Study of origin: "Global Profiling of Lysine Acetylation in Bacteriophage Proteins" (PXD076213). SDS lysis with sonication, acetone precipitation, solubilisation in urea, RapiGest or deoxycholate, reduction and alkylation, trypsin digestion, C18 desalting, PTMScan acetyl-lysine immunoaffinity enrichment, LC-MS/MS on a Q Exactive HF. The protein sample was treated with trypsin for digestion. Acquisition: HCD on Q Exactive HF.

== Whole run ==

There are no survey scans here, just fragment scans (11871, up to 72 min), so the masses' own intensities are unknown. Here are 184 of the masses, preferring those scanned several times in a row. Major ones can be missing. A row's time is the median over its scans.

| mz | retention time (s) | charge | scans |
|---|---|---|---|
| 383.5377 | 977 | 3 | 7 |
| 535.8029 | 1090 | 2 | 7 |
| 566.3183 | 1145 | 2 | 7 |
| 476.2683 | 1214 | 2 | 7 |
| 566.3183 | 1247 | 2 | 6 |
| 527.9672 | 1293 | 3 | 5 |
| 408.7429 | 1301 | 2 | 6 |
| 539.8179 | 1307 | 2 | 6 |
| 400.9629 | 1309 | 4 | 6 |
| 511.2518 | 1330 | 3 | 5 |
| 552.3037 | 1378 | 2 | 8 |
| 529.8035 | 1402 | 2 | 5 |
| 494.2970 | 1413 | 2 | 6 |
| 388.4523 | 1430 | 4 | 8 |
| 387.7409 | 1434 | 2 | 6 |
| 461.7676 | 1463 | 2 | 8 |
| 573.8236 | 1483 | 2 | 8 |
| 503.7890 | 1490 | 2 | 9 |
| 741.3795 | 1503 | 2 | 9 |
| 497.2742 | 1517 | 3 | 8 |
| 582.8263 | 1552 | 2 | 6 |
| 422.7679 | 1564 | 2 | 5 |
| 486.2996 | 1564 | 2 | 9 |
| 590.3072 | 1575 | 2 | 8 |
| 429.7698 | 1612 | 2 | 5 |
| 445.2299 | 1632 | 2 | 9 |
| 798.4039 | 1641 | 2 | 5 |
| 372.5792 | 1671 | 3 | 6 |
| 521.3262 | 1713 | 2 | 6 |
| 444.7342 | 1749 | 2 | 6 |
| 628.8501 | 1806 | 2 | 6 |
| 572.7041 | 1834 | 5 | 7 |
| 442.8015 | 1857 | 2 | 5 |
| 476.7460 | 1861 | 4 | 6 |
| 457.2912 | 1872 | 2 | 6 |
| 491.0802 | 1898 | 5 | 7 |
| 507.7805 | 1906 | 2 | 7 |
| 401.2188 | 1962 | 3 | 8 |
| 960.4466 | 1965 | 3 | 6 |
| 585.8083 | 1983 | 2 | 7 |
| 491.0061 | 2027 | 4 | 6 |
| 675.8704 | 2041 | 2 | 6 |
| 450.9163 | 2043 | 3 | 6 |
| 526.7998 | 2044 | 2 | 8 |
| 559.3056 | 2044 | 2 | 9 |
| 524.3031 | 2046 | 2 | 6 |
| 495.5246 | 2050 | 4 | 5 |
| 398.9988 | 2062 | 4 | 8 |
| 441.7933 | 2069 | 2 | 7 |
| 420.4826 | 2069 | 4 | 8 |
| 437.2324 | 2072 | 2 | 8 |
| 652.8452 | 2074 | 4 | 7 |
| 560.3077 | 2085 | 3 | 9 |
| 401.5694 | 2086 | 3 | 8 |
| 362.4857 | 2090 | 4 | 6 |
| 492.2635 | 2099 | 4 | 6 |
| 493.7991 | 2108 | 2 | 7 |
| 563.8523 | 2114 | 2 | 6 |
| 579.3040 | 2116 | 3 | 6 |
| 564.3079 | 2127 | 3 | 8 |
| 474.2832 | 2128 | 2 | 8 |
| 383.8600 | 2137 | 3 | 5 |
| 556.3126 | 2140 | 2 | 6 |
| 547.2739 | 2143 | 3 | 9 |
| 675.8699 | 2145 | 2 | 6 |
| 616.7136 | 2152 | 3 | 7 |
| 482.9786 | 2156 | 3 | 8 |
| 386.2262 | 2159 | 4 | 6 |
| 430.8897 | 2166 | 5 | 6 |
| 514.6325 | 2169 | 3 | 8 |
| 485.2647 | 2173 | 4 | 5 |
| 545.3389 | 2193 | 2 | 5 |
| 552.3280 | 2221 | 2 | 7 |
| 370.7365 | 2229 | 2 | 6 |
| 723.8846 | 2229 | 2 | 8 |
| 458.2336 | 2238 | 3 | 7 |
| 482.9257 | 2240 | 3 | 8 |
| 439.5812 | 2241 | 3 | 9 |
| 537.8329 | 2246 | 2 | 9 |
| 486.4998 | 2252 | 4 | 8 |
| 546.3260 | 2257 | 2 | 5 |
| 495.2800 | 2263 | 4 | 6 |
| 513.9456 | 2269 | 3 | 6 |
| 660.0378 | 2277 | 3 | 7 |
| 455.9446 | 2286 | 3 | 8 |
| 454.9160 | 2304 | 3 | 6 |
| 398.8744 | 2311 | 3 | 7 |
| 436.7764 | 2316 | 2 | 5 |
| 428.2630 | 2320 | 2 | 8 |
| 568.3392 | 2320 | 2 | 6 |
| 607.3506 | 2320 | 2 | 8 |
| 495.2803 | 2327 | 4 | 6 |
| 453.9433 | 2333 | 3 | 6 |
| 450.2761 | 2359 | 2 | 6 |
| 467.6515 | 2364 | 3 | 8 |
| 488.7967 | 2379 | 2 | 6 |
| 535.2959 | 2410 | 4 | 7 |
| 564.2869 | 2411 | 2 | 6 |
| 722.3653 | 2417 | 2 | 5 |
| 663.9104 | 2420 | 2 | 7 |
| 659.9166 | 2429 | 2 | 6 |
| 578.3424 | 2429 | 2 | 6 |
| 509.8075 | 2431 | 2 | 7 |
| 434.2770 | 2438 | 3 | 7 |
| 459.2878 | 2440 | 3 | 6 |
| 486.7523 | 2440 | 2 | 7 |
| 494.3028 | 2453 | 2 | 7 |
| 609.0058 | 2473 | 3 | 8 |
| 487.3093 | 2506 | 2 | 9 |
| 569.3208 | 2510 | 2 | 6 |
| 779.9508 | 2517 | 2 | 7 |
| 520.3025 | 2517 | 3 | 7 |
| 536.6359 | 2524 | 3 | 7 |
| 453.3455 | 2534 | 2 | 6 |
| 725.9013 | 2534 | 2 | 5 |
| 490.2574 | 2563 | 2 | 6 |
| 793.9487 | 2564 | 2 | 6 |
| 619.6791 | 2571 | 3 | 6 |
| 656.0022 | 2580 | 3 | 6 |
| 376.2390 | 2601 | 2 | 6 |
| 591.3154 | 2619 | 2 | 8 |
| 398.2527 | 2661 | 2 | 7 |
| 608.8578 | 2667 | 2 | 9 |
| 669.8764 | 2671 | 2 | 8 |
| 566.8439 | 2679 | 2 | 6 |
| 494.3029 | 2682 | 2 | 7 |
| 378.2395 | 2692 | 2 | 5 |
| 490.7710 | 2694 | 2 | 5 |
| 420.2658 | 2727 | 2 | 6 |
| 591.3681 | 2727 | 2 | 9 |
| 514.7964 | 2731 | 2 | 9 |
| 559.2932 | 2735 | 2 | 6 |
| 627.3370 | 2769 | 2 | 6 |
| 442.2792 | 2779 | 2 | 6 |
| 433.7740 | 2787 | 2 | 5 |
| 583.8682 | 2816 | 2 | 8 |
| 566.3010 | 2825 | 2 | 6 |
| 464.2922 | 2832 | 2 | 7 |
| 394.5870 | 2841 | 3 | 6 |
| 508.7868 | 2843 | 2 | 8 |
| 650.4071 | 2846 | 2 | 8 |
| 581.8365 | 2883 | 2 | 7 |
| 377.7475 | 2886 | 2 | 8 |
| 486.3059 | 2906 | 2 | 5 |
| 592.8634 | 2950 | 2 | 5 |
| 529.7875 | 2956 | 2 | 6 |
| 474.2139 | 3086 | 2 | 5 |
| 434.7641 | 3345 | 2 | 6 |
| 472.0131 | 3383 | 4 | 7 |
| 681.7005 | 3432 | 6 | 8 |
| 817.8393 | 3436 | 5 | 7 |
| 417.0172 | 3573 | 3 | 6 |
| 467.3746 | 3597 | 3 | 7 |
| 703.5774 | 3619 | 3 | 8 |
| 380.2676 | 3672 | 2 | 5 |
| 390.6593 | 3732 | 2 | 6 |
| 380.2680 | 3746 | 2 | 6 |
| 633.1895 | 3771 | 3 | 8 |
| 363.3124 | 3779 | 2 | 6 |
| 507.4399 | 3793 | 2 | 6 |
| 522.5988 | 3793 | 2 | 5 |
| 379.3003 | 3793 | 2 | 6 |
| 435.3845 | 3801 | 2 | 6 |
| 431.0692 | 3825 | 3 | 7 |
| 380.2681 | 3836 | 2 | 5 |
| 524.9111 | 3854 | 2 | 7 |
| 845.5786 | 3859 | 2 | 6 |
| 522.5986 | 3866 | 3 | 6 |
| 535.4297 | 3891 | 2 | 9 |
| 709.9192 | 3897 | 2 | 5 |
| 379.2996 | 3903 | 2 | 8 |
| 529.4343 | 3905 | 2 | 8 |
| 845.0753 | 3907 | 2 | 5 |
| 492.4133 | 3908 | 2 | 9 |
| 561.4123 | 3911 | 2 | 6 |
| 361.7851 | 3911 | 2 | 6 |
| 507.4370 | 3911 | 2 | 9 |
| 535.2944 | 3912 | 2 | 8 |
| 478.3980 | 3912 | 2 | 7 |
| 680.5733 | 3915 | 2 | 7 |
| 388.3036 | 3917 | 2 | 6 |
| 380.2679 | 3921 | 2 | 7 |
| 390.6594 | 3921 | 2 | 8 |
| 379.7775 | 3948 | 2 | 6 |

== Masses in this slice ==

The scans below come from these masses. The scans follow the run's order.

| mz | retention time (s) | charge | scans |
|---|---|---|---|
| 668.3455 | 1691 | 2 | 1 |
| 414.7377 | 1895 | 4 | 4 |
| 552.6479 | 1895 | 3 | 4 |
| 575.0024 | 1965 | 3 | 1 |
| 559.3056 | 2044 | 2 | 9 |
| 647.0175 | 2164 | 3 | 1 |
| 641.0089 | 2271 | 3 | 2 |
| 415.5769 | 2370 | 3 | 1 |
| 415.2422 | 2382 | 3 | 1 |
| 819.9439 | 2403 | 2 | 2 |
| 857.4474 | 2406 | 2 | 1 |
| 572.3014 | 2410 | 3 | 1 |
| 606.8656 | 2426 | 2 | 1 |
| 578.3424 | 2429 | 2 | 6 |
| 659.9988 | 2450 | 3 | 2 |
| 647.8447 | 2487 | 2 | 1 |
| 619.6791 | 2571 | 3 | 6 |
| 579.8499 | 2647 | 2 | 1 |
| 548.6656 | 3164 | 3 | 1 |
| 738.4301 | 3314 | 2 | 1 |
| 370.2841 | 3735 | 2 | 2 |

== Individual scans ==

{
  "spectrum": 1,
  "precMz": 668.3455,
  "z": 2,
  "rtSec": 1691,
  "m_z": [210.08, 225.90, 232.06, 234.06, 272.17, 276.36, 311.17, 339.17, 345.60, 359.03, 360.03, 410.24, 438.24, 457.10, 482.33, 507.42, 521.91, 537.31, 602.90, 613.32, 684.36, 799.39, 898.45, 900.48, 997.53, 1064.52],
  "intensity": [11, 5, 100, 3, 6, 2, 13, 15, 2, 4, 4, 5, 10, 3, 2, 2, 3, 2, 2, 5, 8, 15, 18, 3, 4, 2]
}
Fragment matches:
mz,ion
272.17,y_2
613.32,y_5
684.36,y_6
799.39,y_7
898.45,y_8
997.53,y_9
339.17,b_4
438.24,b_5
537.31,b_6
1064.52,b_11
311.17,a_4
410.24,a_5
Interpretation: (pyro)-QGAVVVDAGFHPR, probability 99%

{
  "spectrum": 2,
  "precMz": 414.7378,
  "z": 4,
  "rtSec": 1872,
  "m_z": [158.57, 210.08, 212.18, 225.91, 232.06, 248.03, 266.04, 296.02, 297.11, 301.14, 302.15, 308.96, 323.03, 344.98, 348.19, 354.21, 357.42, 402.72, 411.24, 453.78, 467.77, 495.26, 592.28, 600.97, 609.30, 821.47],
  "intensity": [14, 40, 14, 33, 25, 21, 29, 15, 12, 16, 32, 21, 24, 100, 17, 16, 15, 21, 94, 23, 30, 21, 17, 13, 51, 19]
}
Fragment matches:
mz,ion
348.19,y_3
495.26,y_4
609.30,y_5
354.21,b_7(2+)
821.47,b_8
411.24,b_8(2+)
467.77,b_9(2+)
592.28,y_5-NH3
402.72,b_8-NH3(2+)
Interpretation: KSVAHALNILNFSNK, probability 90%

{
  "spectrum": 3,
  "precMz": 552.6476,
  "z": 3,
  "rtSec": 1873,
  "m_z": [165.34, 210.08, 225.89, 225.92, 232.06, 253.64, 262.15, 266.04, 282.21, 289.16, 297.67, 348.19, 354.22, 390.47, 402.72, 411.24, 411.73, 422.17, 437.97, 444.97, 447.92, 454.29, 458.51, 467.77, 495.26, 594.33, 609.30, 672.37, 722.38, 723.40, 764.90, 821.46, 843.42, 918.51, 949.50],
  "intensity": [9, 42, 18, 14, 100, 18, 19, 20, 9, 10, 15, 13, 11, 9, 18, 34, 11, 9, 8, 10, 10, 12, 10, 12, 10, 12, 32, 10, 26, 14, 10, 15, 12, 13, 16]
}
The same neutral mass as scan 2, in a different charge state and at about the same time. The peaks in common include scan 2's b_7(2+), b_8, b_8(2+), b_9(2+), y_3, y_4 and y_5.
Fragment matches:
mz,ion
348.19,y_3
495.26,y_4
609.30,y_5
722.38,y_6
949.50,y_8
262.15,b_5(2+)
594.33,b_6
297.67,b_6(2+)
354.22,b_7(2+)
821.46,b_8
411.24,b_8(2+)
467.77,b_9(2+)
253.64,b_5-NH3(2+)
289.16,b_6-NH3(2+)
402.72,b_8-NH3(2+)
Interpretation: KSVAHALNILNFSNK, probability 99%

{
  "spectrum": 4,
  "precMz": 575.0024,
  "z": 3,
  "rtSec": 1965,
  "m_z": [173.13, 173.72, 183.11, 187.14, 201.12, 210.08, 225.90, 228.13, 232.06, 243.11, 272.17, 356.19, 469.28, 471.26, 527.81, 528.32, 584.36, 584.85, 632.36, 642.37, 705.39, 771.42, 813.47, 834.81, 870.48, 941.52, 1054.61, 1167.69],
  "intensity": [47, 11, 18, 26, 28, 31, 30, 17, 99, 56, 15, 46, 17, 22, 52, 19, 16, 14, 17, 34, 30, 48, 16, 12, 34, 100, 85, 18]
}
Fragment matches:
mz,ion
272.17,y_2
528.32,y_4
642.37,y_5
771.42,y_6
870.48,y_7
941.52,y_8
471.26,y_8(2+)
1054.61,y_9
527.81,y_9(2+)
1167.69,y_10
584.36,y_10(2+)
705.39,y_12(2+)
201.12,b_2
183.11,b_2-H2O
173.13,a_2
228.13,internal-IN
243.11,internal-NQ
356.19,internal-INQ
469.28,internal-INQI
Interpretation: VTINQIIAVENQKPR, probability 99%

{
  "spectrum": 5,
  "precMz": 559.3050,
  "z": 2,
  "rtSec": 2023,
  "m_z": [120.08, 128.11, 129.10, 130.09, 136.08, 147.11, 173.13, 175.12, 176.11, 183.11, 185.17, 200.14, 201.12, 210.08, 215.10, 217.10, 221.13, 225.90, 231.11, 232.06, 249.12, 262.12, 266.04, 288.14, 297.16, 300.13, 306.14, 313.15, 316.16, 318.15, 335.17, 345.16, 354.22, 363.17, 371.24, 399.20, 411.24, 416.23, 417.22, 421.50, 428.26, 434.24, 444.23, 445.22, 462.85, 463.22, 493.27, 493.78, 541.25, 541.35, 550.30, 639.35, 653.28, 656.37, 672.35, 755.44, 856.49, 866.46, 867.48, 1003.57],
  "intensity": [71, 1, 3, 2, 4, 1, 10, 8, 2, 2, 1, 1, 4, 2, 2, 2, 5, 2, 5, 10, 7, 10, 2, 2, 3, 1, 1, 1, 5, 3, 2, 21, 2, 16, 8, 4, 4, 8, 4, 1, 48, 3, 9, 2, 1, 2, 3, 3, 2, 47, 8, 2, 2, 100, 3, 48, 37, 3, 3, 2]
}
Fragment matches:
mz,ion
175.12,y_1
371.24,y_3
428.26,y_4
541.35,y_5
656.37,y_6
755.44,y_7
856.49,y_8
1003.57,y_9
262.12,b_3
363.17,b_4
354.22,y_3-NH3
411.24,y_4-NH3
639.35,y_6-NH3
493.27,y_9-H2O(2+)
345.16,b_4-H2O
444.23,b_5-H2O
672.35,b_7-H2O
335.17,a_4
550.30,parent-H2O(2+)
173.13,internal-TV-CO
183.11,internal-TV-H2O
201.12,internal-TV
215.10,internal-VD
221.13,internal-FT-CO
231.11,internal-FT-H2O
249.12,internal-FT
288.14,internal-GFT-H2O
306.14,internal-GFT
463.22,internal-FTVD
120.08,Imm-F
Interpretation: GGFTVDIGPVR, probability 99%

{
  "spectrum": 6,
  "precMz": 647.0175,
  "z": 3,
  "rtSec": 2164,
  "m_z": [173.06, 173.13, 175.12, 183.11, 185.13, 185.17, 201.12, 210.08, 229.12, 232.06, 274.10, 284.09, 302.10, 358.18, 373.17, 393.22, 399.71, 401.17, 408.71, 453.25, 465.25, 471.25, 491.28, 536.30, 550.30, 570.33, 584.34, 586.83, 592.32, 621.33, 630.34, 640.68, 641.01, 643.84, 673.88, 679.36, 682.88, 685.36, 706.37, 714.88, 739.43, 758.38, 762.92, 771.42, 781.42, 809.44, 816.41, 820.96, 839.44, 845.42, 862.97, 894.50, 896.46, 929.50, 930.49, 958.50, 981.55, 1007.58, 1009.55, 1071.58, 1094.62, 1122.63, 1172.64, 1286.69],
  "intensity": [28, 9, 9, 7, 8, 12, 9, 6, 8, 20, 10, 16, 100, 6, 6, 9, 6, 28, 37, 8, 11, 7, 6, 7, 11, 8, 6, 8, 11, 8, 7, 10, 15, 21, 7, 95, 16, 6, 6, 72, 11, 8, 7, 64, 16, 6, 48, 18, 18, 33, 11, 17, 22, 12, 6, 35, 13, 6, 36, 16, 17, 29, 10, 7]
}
Fragment matches: no assignments
Interpretation: none found
Seems to contain ions of: DGEVIAANTLLSHEVM(ox)VK, charge 3, m/z 648.00; its peaks: b_2 173.06, b_3 302.10, y_3 393.22, b_4 401.17, y_6 758.38, y_7 845.42, y_8 958.50, y_9 1071.58, y_10 1172.64, y_11 1286.69

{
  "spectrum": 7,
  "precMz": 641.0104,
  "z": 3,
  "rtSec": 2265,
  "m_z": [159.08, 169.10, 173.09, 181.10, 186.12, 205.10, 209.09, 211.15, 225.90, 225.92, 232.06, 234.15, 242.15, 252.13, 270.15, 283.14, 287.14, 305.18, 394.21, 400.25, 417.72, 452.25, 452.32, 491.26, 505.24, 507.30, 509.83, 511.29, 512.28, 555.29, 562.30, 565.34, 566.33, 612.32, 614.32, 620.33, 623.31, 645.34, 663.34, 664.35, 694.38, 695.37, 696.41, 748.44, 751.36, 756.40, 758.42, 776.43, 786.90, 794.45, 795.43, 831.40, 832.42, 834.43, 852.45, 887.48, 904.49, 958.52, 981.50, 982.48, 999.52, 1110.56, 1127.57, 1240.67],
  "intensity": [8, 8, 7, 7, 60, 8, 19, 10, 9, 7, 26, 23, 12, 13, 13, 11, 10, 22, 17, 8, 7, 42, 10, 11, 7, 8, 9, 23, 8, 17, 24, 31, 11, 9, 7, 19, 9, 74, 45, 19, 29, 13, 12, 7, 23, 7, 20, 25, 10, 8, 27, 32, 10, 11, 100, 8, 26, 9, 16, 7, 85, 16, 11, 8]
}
Fragment matches:
mz,ion
234.15,y_2
305.18,y_3
452.25,y_4
565.34,y_5
694.38,y_6
795.43,y_7
852.45,y_8
999.52,y_9
1127.57,y_10
1240.67,y_11
794.45,b_8
614.32,b_12(2+)
834.43,y_8-H2O
417.72,y_8-H2O(2+)
981.50,y_9-H2O
982.48,y_9-NH3
1110.56,y_10-NH3
612.32,y_11-NH3(2+)
887.48,y_17-H2O(2+)
209.09,b_2-H2O
394.21,b_4-H2O
491.26,b_5-H2O
562.30,b_6-H2O
663.34,b_7-H2O
776.43,b_8-H2O
904.49,b_9-H2O
555.29,b_11-NH3(2+)
159.08,internal-GT
169.10,internal-PA
173.09,internal-AT
186.12,internal-GK
205.10,internal-FG
242.15,internal-LQ
252.13,internal-PAT-H2O
270.15,internal-PAT
511.29,internal-PATLQ
Interpretation: EPGKPATLQFGTEIFASK, probability 99%

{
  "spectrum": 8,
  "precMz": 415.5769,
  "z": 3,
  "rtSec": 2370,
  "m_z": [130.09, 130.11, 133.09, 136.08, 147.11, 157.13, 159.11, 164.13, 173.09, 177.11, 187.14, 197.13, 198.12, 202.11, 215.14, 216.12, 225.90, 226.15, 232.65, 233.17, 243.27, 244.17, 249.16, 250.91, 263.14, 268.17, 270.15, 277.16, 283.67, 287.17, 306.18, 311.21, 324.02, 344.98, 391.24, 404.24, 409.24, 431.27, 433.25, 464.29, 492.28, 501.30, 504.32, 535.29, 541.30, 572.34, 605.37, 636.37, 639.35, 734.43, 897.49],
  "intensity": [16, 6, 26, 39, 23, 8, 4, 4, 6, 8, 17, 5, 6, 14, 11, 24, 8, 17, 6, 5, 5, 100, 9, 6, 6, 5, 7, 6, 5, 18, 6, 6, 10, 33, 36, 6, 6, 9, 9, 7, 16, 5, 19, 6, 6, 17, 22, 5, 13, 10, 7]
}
Fragment matches:
mz,ion
147.11,y_1
244.17,y_2
391.24,y_3
504.32,y_4
605.37,y_5
492.28,b_4
639.35,b_5
130.09,y_1-NH3
226.15,y_2-H2O
734.43,y_6-H2O
897.49,y_7-H2O
198.12,b_2-H2O
311.21,b_3-H2O
464.29,a_4
409.24,parent-H2O(3+)
187.14,internal-TL-CO
197.13,internal-TL-H2O
215.14,internal-TL
249.16,internal-LY-CO
277.16,internal-LY
136.08,Imm-Y
Interpretation: SKLYFTLFPK selected as M+1, probability 99%

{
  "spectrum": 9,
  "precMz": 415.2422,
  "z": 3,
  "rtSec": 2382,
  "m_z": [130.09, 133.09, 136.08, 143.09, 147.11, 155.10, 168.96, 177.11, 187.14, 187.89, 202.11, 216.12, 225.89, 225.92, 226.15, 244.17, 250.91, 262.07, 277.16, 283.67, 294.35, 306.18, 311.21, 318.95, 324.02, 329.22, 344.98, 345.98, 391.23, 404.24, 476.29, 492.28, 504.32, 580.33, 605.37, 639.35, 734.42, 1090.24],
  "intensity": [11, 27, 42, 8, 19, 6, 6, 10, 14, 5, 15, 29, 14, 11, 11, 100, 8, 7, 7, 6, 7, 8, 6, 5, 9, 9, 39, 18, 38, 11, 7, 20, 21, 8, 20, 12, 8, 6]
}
Fragment matches:
mz,ion
147.11,y_1
244.17,y_2
391.23,y_3
504.32,y_4
605.37,y_5
329.22,b_3
492.28,b_4
639.35,b_5
130.09,y_1-NH3
226.15,y_2-H2O
734.42,y_6-H2O
311.21,b_3-H2O
277.16,internal-LY
136.08,Imm-Y
Interpretation: SKLYFTLFPK, probability 99%

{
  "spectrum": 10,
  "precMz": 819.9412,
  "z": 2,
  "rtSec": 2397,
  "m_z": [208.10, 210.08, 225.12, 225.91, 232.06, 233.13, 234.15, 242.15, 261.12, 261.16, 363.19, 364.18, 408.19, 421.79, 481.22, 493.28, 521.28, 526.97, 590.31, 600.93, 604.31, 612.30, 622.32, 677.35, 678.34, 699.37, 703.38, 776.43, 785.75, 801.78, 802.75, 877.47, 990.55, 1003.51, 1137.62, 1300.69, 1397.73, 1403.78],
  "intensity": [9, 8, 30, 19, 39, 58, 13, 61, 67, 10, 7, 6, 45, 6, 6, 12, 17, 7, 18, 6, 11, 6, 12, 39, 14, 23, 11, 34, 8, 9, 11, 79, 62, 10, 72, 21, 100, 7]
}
Fragment matches:
mz,ion
234.15,y_2
363.19,y_3
590.31,y_5
677.35,y_6
877.47,y_8
990.55,y_9
1137.62,y_10
1300.69,y_11
1397.73,y_12
699.37,y_12(2+)
242.15,b_2
225.12,b_2-NH3
233.13,internal-PY-CO
261.12,internal-PY
408.19,internal-PYF
521.28,internal-PYFI
622.32,internal-PYFIT
Interpretation: LQPYFITVSNIESK, probability 99%

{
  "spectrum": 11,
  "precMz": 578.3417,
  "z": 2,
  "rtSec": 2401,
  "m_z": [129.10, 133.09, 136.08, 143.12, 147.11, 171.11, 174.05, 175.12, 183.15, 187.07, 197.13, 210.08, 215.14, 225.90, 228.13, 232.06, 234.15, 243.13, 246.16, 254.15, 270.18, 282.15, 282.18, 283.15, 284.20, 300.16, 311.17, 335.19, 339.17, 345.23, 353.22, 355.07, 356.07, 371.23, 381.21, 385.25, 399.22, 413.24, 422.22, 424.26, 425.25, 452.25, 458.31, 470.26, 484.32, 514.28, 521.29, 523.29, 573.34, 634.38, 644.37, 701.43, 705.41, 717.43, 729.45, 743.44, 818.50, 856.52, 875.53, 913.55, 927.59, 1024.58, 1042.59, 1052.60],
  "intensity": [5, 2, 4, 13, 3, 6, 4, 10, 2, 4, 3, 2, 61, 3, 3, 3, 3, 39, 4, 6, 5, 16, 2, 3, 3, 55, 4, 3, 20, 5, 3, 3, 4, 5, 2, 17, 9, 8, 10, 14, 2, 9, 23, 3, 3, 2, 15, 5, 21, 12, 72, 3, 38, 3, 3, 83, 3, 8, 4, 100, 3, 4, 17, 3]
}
Fragment matches:
mz,ion
175.12,y_1
246.16,y_2
345.23,y_3
458.31,y_4
573.34,y_5
644.37,y_6
743.44,y_7
856.52,y_8
913.55,y_9
1042.59,y_10
243.13,b_2
300.16,b_3
413.24,b_4
1024.58,y_10-H2O
282.15,b_3-H2O
215.14,a_2
385.25,a_4
143.12,internal-GL-CO
171.11,internal-GL
187.07,internal-EG
270.18,internal-GLV
284.20,internal-LVA
399.22,internal-EGLV
Interpretation: LEGLVADLVAR, probability 99%

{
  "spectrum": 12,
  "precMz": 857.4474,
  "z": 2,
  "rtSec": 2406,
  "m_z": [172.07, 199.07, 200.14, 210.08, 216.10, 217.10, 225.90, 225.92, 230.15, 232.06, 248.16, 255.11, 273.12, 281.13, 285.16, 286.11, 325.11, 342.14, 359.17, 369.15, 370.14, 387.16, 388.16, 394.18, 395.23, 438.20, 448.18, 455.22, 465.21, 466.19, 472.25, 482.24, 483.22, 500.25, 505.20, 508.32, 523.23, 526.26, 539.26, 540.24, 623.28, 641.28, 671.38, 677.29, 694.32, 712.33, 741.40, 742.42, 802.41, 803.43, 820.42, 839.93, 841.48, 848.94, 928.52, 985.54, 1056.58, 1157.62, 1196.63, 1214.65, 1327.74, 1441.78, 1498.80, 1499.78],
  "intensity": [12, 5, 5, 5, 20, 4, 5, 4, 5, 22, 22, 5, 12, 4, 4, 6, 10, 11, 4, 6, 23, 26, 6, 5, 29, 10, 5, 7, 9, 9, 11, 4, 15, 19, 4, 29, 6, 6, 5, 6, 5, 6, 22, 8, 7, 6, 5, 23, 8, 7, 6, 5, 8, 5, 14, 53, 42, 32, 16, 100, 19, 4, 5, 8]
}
Fragment matches:
mz,ion
248.16,y_2
395.23,y_3
508.32,y_4
671.38,y_5
742.42,y_6
841.48,y_7
928.52,y_8
985.54,y_9
1056.58,y_10
1157.62,y_11
1214.65,y_12
1327.74,y_13
1441.78,y_14
1498.80,y_15
216.10,b_2
273.12,b_3
387.16,b_4
500.25,b_5
230.15,y_2-H2O
1196.63,y_12-H2O
199.07,b_2-NH3
255.11,b_3-H2O
369.15,b_4-H2O
370.14,b_4-NH3
482.24,b_5-H2O
483.22,b_5-NH3
539.26,b_6-H2O
712.33,b_8-NH3
359.17,a_4
472.25,a_5
172.07,internal-NG
285.16,internal-GNL
286.11,internal-NGN
Interpretation: TNGNLGTAGSVAYLFTK, probability 99%

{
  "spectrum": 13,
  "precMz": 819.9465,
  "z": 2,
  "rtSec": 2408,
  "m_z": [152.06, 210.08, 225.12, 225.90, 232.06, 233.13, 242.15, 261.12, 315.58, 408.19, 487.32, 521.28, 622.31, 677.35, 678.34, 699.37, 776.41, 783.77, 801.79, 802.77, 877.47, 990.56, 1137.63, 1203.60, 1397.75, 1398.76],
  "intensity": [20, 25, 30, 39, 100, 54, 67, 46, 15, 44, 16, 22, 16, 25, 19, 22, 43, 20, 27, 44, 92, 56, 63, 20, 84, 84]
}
Same precursor as scan 10 and at about the same time. Recurring here: scan 10's b_2, y_6, y_8, y_9, y_10, y_12 and y_12(2+).
Fragment matches:
mz,ion
677.35,y_6
776.41,y_7
877.47,y_8
990.56,y_9
1137.63,y_10
1397.75,y_12
699.37,y_12(2+)
242.15,b_2
225.12,b_2-NH3
233.13,internal-PY-CO
261.12,internal-PY
408.19,internal-PYF
1398.76,y_12 isotope
Interpretation: LQPYFITVSNIESK, probability 90%

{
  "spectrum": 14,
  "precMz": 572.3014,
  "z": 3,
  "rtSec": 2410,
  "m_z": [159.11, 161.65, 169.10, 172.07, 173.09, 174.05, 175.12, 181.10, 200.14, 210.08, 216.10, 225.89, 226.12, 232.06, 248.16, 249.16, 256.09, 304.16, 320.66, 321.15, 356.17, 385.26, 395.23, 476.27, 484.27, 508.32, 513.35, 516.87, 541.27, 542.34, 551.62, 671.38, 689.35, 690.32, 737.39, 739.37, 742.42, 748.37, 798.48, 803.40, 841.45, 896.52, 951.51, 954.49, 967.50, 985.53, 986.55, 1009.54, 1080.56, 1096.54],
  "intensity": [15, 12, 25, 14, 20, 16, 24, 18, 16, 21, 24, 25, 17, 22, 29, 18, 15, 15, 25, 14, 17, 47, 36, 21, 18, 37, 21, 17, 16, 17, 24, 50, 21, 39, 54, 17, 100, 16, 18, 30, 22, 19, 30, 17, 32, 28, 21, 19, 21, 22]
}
Fragment matches:
mz,ion
248.16,y_2
395.23,y_3
508.32,y_4
671.38,y_5
742.42,y_6
985.53,y_9
216.10,b_2
484.27,y_9-H2O(2+)
256.09,b_3-NH3
Interpretation: TNGNLGTAGSVAYLFTK selected as M+1, probability 90%

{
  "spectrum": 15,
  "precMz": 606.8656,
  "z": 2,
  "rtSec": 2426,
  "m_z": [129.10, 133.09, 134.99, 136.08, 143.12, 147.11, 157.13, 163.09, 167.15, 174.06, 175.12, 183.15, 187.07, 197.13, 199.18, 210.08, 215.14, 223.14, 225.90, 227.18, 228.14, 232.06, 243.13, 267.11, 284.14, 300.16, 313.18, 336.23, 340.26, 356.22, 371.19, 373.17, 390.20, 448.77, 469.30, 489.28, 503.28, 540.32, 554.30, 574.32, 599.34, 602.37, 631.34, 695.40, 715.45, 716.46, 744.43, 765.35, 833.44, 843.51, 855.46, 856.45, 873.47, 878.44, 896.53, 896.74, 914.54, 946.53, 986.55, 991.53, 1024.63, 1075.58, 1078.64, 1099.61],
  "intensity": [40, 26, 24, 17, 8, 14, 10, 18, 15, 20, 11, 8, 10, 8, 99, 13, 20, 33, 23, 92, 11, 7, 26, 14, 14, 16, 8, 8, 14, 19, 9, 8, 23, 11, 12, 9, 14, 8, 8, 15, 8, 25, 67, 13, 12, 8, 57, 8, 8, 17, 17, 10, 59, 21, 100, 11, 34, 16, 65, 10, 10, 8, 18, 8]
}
Fragment matches:
mz,ion
147.11,y_1
390.20,y_3
503.28,y_4
574.32,y_5
631.34,y_6
744.43,y_7
873.47,y_8
986.55,y_9
227.18,b_2
340.26,b_3
469.30,b_4
129.10,y_1-H2O
373.17,y_3-NH3
855.46,y_8-H2O
856.45,y_8-NH3
199.18,a_2
215.14,internal-IE-CO
228.14,internal-LN
243.13,internal-IE
300.16,internal-ELG
356.22,internal-LIE
371.19,internal-ELGA
Interpretation: LLIELGALNEK, probability 99%

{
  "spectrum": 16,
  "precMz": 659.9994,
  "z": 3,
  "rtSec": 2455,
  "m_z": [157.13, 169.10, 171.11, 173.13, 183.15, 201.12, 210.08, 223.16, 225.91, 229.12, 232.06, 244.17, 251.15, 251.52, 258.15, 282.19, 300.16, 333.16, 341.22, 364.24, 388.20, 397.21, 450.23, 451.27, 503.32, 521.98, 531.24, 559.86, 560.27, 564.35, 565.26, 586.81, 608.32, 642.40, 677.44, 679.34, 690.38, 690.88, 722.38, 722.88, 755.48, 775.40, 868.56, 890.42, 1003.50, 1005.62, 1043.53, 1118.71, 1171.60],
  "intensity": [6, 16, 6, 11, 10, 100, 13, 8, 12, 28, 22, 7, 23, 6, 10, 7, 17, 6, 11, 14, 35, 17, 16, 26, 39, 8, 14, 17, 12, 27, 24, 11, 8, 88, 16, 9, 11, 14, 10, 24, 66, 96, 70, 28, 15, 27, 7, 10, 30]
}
Fragment matches:
mz,ion
450.23,y_4
565.26,y_5
775.40,y_7
388.20,y_7(2+)
890.42,y_8
1171.60,y_11
229.12,b_2
300.16,b_3
531.24,b_6
201.12,a_2
258.15,internal-SGI
397.21,internal-PAID
Interpretation: DIASSGIYPAIDPLDSTSR, probability 99%
Looks chimeric with: TVLHLIPSGILR, charge 2, m/z 659.92; its peaks: b_4 451.27, b_5 564.35, y_6 642.40, b_6 677.44, y_7 755.48, y_8 868.56, y_9 1005.62, y_10 1118.71

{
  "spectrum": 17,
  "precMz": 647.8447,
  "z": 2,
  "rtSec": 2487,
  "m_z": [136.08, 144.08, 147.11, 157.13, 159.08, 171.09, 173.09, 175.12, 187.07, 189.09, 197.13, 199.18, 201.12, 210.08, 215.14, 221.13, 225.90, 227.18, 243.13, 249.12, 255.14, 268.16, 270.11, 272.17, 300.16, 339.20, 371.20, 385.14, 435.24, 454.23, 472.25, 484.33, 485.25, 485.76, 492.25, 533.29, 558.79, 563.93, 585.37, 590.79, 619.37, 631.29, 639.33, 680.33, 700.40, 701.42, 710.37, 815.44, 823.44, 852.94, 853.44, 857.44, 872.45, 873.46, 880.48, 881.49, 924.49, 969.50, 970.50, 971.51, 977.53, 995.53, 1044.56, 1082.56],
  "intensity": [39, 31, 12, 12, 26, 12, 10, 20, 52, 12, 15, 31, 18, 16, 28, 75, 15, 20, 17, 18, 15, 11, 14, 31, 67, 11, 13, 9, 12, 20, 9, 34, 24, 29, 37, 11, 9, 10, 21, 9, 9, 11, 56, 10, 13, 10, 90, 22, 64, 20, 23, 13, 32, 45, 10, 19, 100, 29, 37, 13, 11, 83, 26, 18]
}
Fragment matches:
mz,ion
175.12,y_1
272.17,y_2
435.24,y_3
492.25,y_4
639.33,y_5
710.37,y_6
823.44,y_7
924.49,y_8
995.53,y_9
187.07,b_2
300.16,b_3
371.20,b_4
472.25,b_5
255.14,y_2-NH3
977.53,y_9-H2O
454.23,b_5-H2O
159.08,a_2
173.09,internal-AT
197.13,internal-TL-H2O
215.14,internal-TL
136.08,Imm-Y
Interpretation: DALATLAFGYPR, probability 99%
Looks chimeric with: ELLSTYDFPGDDTPVIR, charge 3, m/z 646.66; its peaks: b_2 243.13, y_4 484.33, y_5 585.37, y_6 700.40, y_8 872.45, y_9 969.50

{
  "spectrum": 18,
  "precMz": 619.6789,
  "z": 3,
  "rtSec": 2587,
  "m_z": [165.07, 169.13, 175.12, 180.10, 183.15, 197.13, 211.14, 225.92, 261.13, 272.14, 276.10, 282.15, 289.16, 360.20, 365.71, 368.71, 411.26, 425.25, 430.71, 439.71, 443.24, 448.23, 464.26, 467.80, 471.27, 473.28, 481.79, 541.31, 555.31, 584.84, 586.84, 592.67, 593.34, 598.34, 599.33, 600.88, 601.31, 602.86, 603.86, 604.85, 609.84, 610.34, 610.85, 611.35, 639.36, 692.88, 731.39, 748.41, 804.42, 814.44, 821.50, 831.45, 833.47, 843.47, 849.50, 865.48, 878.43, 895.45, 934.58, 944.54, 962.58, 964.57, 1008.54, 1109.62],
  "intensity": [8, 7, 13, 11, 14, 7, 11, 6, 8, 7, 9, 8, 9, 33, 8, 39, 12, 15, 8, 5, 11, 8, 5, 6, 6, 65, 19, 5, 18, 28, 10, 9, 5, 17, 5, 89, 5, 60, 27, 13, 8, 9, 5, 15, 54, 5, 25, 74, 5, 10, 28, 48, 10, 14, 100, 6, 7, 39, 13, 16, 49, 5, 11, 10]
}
Fragment matches:
mz,ion
175.12,y_1
289.16,y_2
360.20,y_3
473.28,y_4
748.41,y_6
895.45,y_7
448.23,y_7(2+)
1008.54,y_8
609.84,y_10(2+)
443.24,b_5
639.36,b_7
368.71,b_8(2+)
849.50,b_9
425.25,b_9(2+)
962.58,b_10
481.79,b_10(2+)
1109.62,b_11
555.31,b_11(2+)
692.88,b_13(2+)
272.14,y_2-NH3
731.39,y_6-NH3
831.45,y_7-CH4SO
878.43,y_7-NH3
439.71,y_7-NH3(2+)
944.54,y_8-CH4SO
610.34,b_12-H2O(2+)
821.50,a_9
598.34,parent-CH4SO(3+)
169.13,internal-PV-CO
183.15,internal-PL-CO
197.13,internal-PV
211.14,internal-PL
261.13,internal-LM(ox)
276.10,internal-M(ox)Q
471.27,internal-PLLM(ox)
Interpretation: GATGRPVPLLM(ox)QFLANR, probability 99%

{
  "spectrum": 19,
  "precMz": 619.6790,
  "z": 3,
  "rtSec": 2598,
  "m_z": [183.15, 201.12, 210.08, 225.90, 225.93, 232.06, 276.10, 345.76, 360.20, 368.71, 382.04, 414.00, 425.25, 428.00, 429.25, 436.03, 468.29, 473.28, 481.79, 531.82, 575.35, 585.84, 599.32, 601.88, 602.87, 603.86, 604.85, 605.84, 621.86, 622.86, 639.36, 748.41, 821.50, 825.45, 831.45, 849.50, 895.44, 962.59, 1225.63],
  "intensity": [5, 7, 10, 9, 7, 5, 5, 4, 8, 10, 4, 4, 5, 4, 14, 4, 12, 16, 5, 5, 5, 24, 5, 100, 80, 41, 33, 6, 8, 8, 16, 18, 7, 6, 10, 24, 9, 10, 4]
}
Same precursor as scan 18 and at about the same time. Recurring here: that scan's b_9, b_9(2+), b_10, b_10(2+), y_3, y_4, y_6 and y_7.
Fragment matches:
mz,ion
360.20,y_3
473.28,y_4
748.41,y_6
895.44,y_7
639.36,b_7
368.71,b_8(2+)
849.50,b_9
425.25,b_9(2+)
962.59,b_10
481.79,b_10(2+)
831.45,y_7-CH4SO
821.50,a_9
599.32,internal-PLLM(ox)Q
Interpretation: GATGRPVPLLM(ox)QFLANR, probability 90%

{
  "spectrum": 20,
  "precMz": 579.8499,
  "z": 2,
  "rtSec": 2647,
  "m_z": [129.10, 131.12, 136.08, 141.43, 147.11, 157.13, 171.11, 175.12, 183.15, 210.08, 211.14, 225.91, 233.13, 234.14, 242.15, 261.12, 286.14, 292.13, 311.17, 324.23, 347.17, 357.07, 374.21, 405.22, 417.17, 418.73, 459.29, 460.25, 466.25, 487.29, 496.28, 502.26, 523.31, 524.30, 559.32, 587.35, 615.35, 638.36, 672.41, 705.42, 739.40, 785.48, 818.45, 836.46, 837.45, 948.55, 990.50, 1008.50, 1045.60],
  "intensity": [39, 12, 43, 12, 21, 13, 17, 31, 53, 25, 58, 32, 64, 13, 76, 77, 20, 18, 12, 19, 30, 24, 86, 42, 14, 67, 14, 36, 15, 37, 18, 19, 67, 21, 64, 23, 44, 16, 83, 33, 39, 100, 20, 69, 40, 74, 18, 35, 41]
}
Fragment matches:
mz,ion
175.12,y_1
347.17,y_3
460.25,y_4
559.32,y_5
672.41,y_6
785.48,y_7
948.55,y_8
1045.60,y_9
523.31,y_9(2+)
211.14,b_2
374.21,b_3
487.29,b_4
183.15,a_2
171.11,internal-LG
233.13,internal-PY-CO
261.12,internal-PY
286.14,internal-LGD
136.08,Imm-Y
Interpretation: IPYLLVLGDR, probability 99%

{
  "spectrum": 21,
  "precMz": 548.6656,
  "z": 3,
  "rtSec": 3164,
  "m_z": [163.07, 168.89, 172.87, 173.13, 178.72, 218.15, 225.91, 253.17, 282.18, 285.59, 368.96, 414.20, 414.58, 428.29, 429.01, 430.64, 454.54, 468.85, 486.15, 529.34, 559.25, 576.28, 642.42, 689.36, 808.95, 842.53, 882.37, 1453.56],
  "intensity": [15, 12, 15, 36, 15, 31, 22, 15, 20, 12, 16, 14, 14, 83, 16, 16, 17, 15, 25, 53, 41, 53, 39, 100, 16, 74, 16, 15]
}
Fragment matches:
mz,ion
218.15,y_2
428.29,y_4
529.34,y_5
642.42,y_6
842.53,y_8
576.28,b_5
689.36,b_6
559.25,b_5-NH3
282.18,internal-PIA
414.20,internal-ADNI
Interpretation: KFADNILSLLTPIAK, probability 99%

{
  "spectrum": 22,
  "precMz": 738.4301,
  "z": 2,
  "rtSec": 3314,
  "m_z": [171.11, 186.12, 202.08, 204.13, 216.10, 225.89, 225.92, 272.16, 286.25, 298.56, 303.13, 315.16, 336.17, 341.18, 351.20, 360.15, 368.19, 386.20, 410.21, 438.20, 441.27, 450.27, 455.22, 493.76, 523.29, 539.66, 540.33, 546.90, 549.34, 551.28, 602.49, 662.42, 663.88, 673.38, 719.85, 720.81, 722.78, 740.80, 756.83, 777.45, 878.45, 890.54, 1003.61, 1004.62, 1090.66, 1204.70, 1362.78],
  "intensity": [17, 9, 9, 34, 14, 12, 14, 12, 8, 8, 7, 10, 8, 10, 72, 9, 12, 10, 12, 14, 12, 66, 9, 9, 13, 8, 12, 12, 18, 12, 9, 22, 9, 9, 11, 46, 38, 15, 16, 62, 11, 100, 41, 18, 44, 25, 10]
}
Fragment matches:
mz,ion
204.13,y_2
351.20,y_3
450.27,y_4
549.34,y_5
662.42,y_6
777.45,y_7
890.54,y_8
1090.66,y_10
1204.70,y_11
1362.78,y_13
171.11,b_2
272.16,b_3
386.20,b_4
186.12,y_2-H2O
368.19,b_4-H2O
455.22,b_5-H2O
202.08,internal-NS
216.10,internal-TN
303.13,internal-TNS
360.15,internal-GTNS
441.27,internal-LDLV
Interpretation: LGTNSLLDLVVFGK, probability 99%

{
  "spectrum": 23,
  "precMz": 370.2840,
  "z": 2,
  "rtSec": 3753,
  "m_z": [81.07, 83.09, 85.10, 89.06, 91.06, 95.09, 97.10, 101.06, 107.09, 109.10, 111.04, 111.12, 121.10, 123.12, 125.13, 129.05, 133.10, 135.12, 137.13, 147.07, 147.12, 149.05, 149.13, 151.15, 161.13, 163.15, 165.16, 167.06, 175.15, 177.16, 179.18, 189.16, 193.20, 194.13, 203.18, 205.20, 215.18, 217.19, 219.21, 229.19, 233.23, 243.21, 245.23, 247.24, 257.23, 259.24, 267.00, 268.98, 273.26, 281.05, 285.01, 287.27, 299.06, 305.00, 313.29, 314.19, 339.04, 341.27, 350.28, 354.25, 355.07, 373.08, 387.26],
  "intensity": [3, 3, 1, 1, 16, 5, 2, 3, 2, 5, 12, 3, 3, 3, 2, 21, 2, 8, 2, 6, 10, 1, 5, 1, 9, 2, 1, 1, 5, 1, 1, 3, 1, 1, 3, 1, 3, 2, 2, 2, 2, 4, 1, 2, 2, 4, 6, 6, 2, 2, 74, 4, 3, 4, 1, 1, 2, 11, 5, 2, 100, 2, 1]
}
Fragment matches: no assignments
Interpretation: no confident match

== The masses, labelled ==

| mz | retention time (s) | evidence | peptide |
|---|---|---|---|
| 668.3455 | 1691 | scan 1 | (pyro)-QGAVVVDAGFHPR |
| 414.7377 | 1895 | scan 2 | KSVAHALNILNFSNK |
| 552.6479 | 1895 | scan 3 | KSVAHALNILNFSNK |
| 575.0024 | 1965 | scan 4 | VTINQIIAVENQKPR |
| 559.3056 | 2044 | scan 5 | GGFTVDIGPVR |
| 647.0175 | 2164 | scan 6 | unlabelled |
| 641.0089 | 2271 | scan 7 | EPGKPATLQFGTEIFASK |
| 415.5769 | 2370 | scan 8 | SKLYFTLFPK selected as M+1 |
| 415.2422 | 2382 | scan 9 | SKLYFTLFPK |
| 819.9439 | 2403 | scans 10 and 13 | LQPYFITVSNIESK |
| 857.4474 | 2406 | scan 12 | TNGNLGTAGSVAYLFTK |
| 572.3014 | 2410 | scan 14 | TNGNLGTAGSVAYLFTK selected as M+1 |
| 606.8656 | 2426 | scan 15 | LLIELGALNEK |
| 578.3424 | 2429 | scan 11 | LEGLVADLVAR |
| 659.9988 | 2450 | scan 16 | DIASSGIYPAIDPLDSTSR |
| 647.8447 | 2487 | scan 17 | DALATLAFGYPR |
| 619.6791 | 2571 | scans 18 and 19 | GATGRPVPLLM(ox)QFLANR |
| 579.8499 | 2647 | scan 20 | IPYLLVLGDR |
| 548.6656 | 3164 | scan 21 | KFADNILSLLTPIAK |
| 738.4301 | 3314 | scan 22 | LGTNSLLDLVVFGK |
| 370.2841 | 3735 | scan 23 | unlabelled |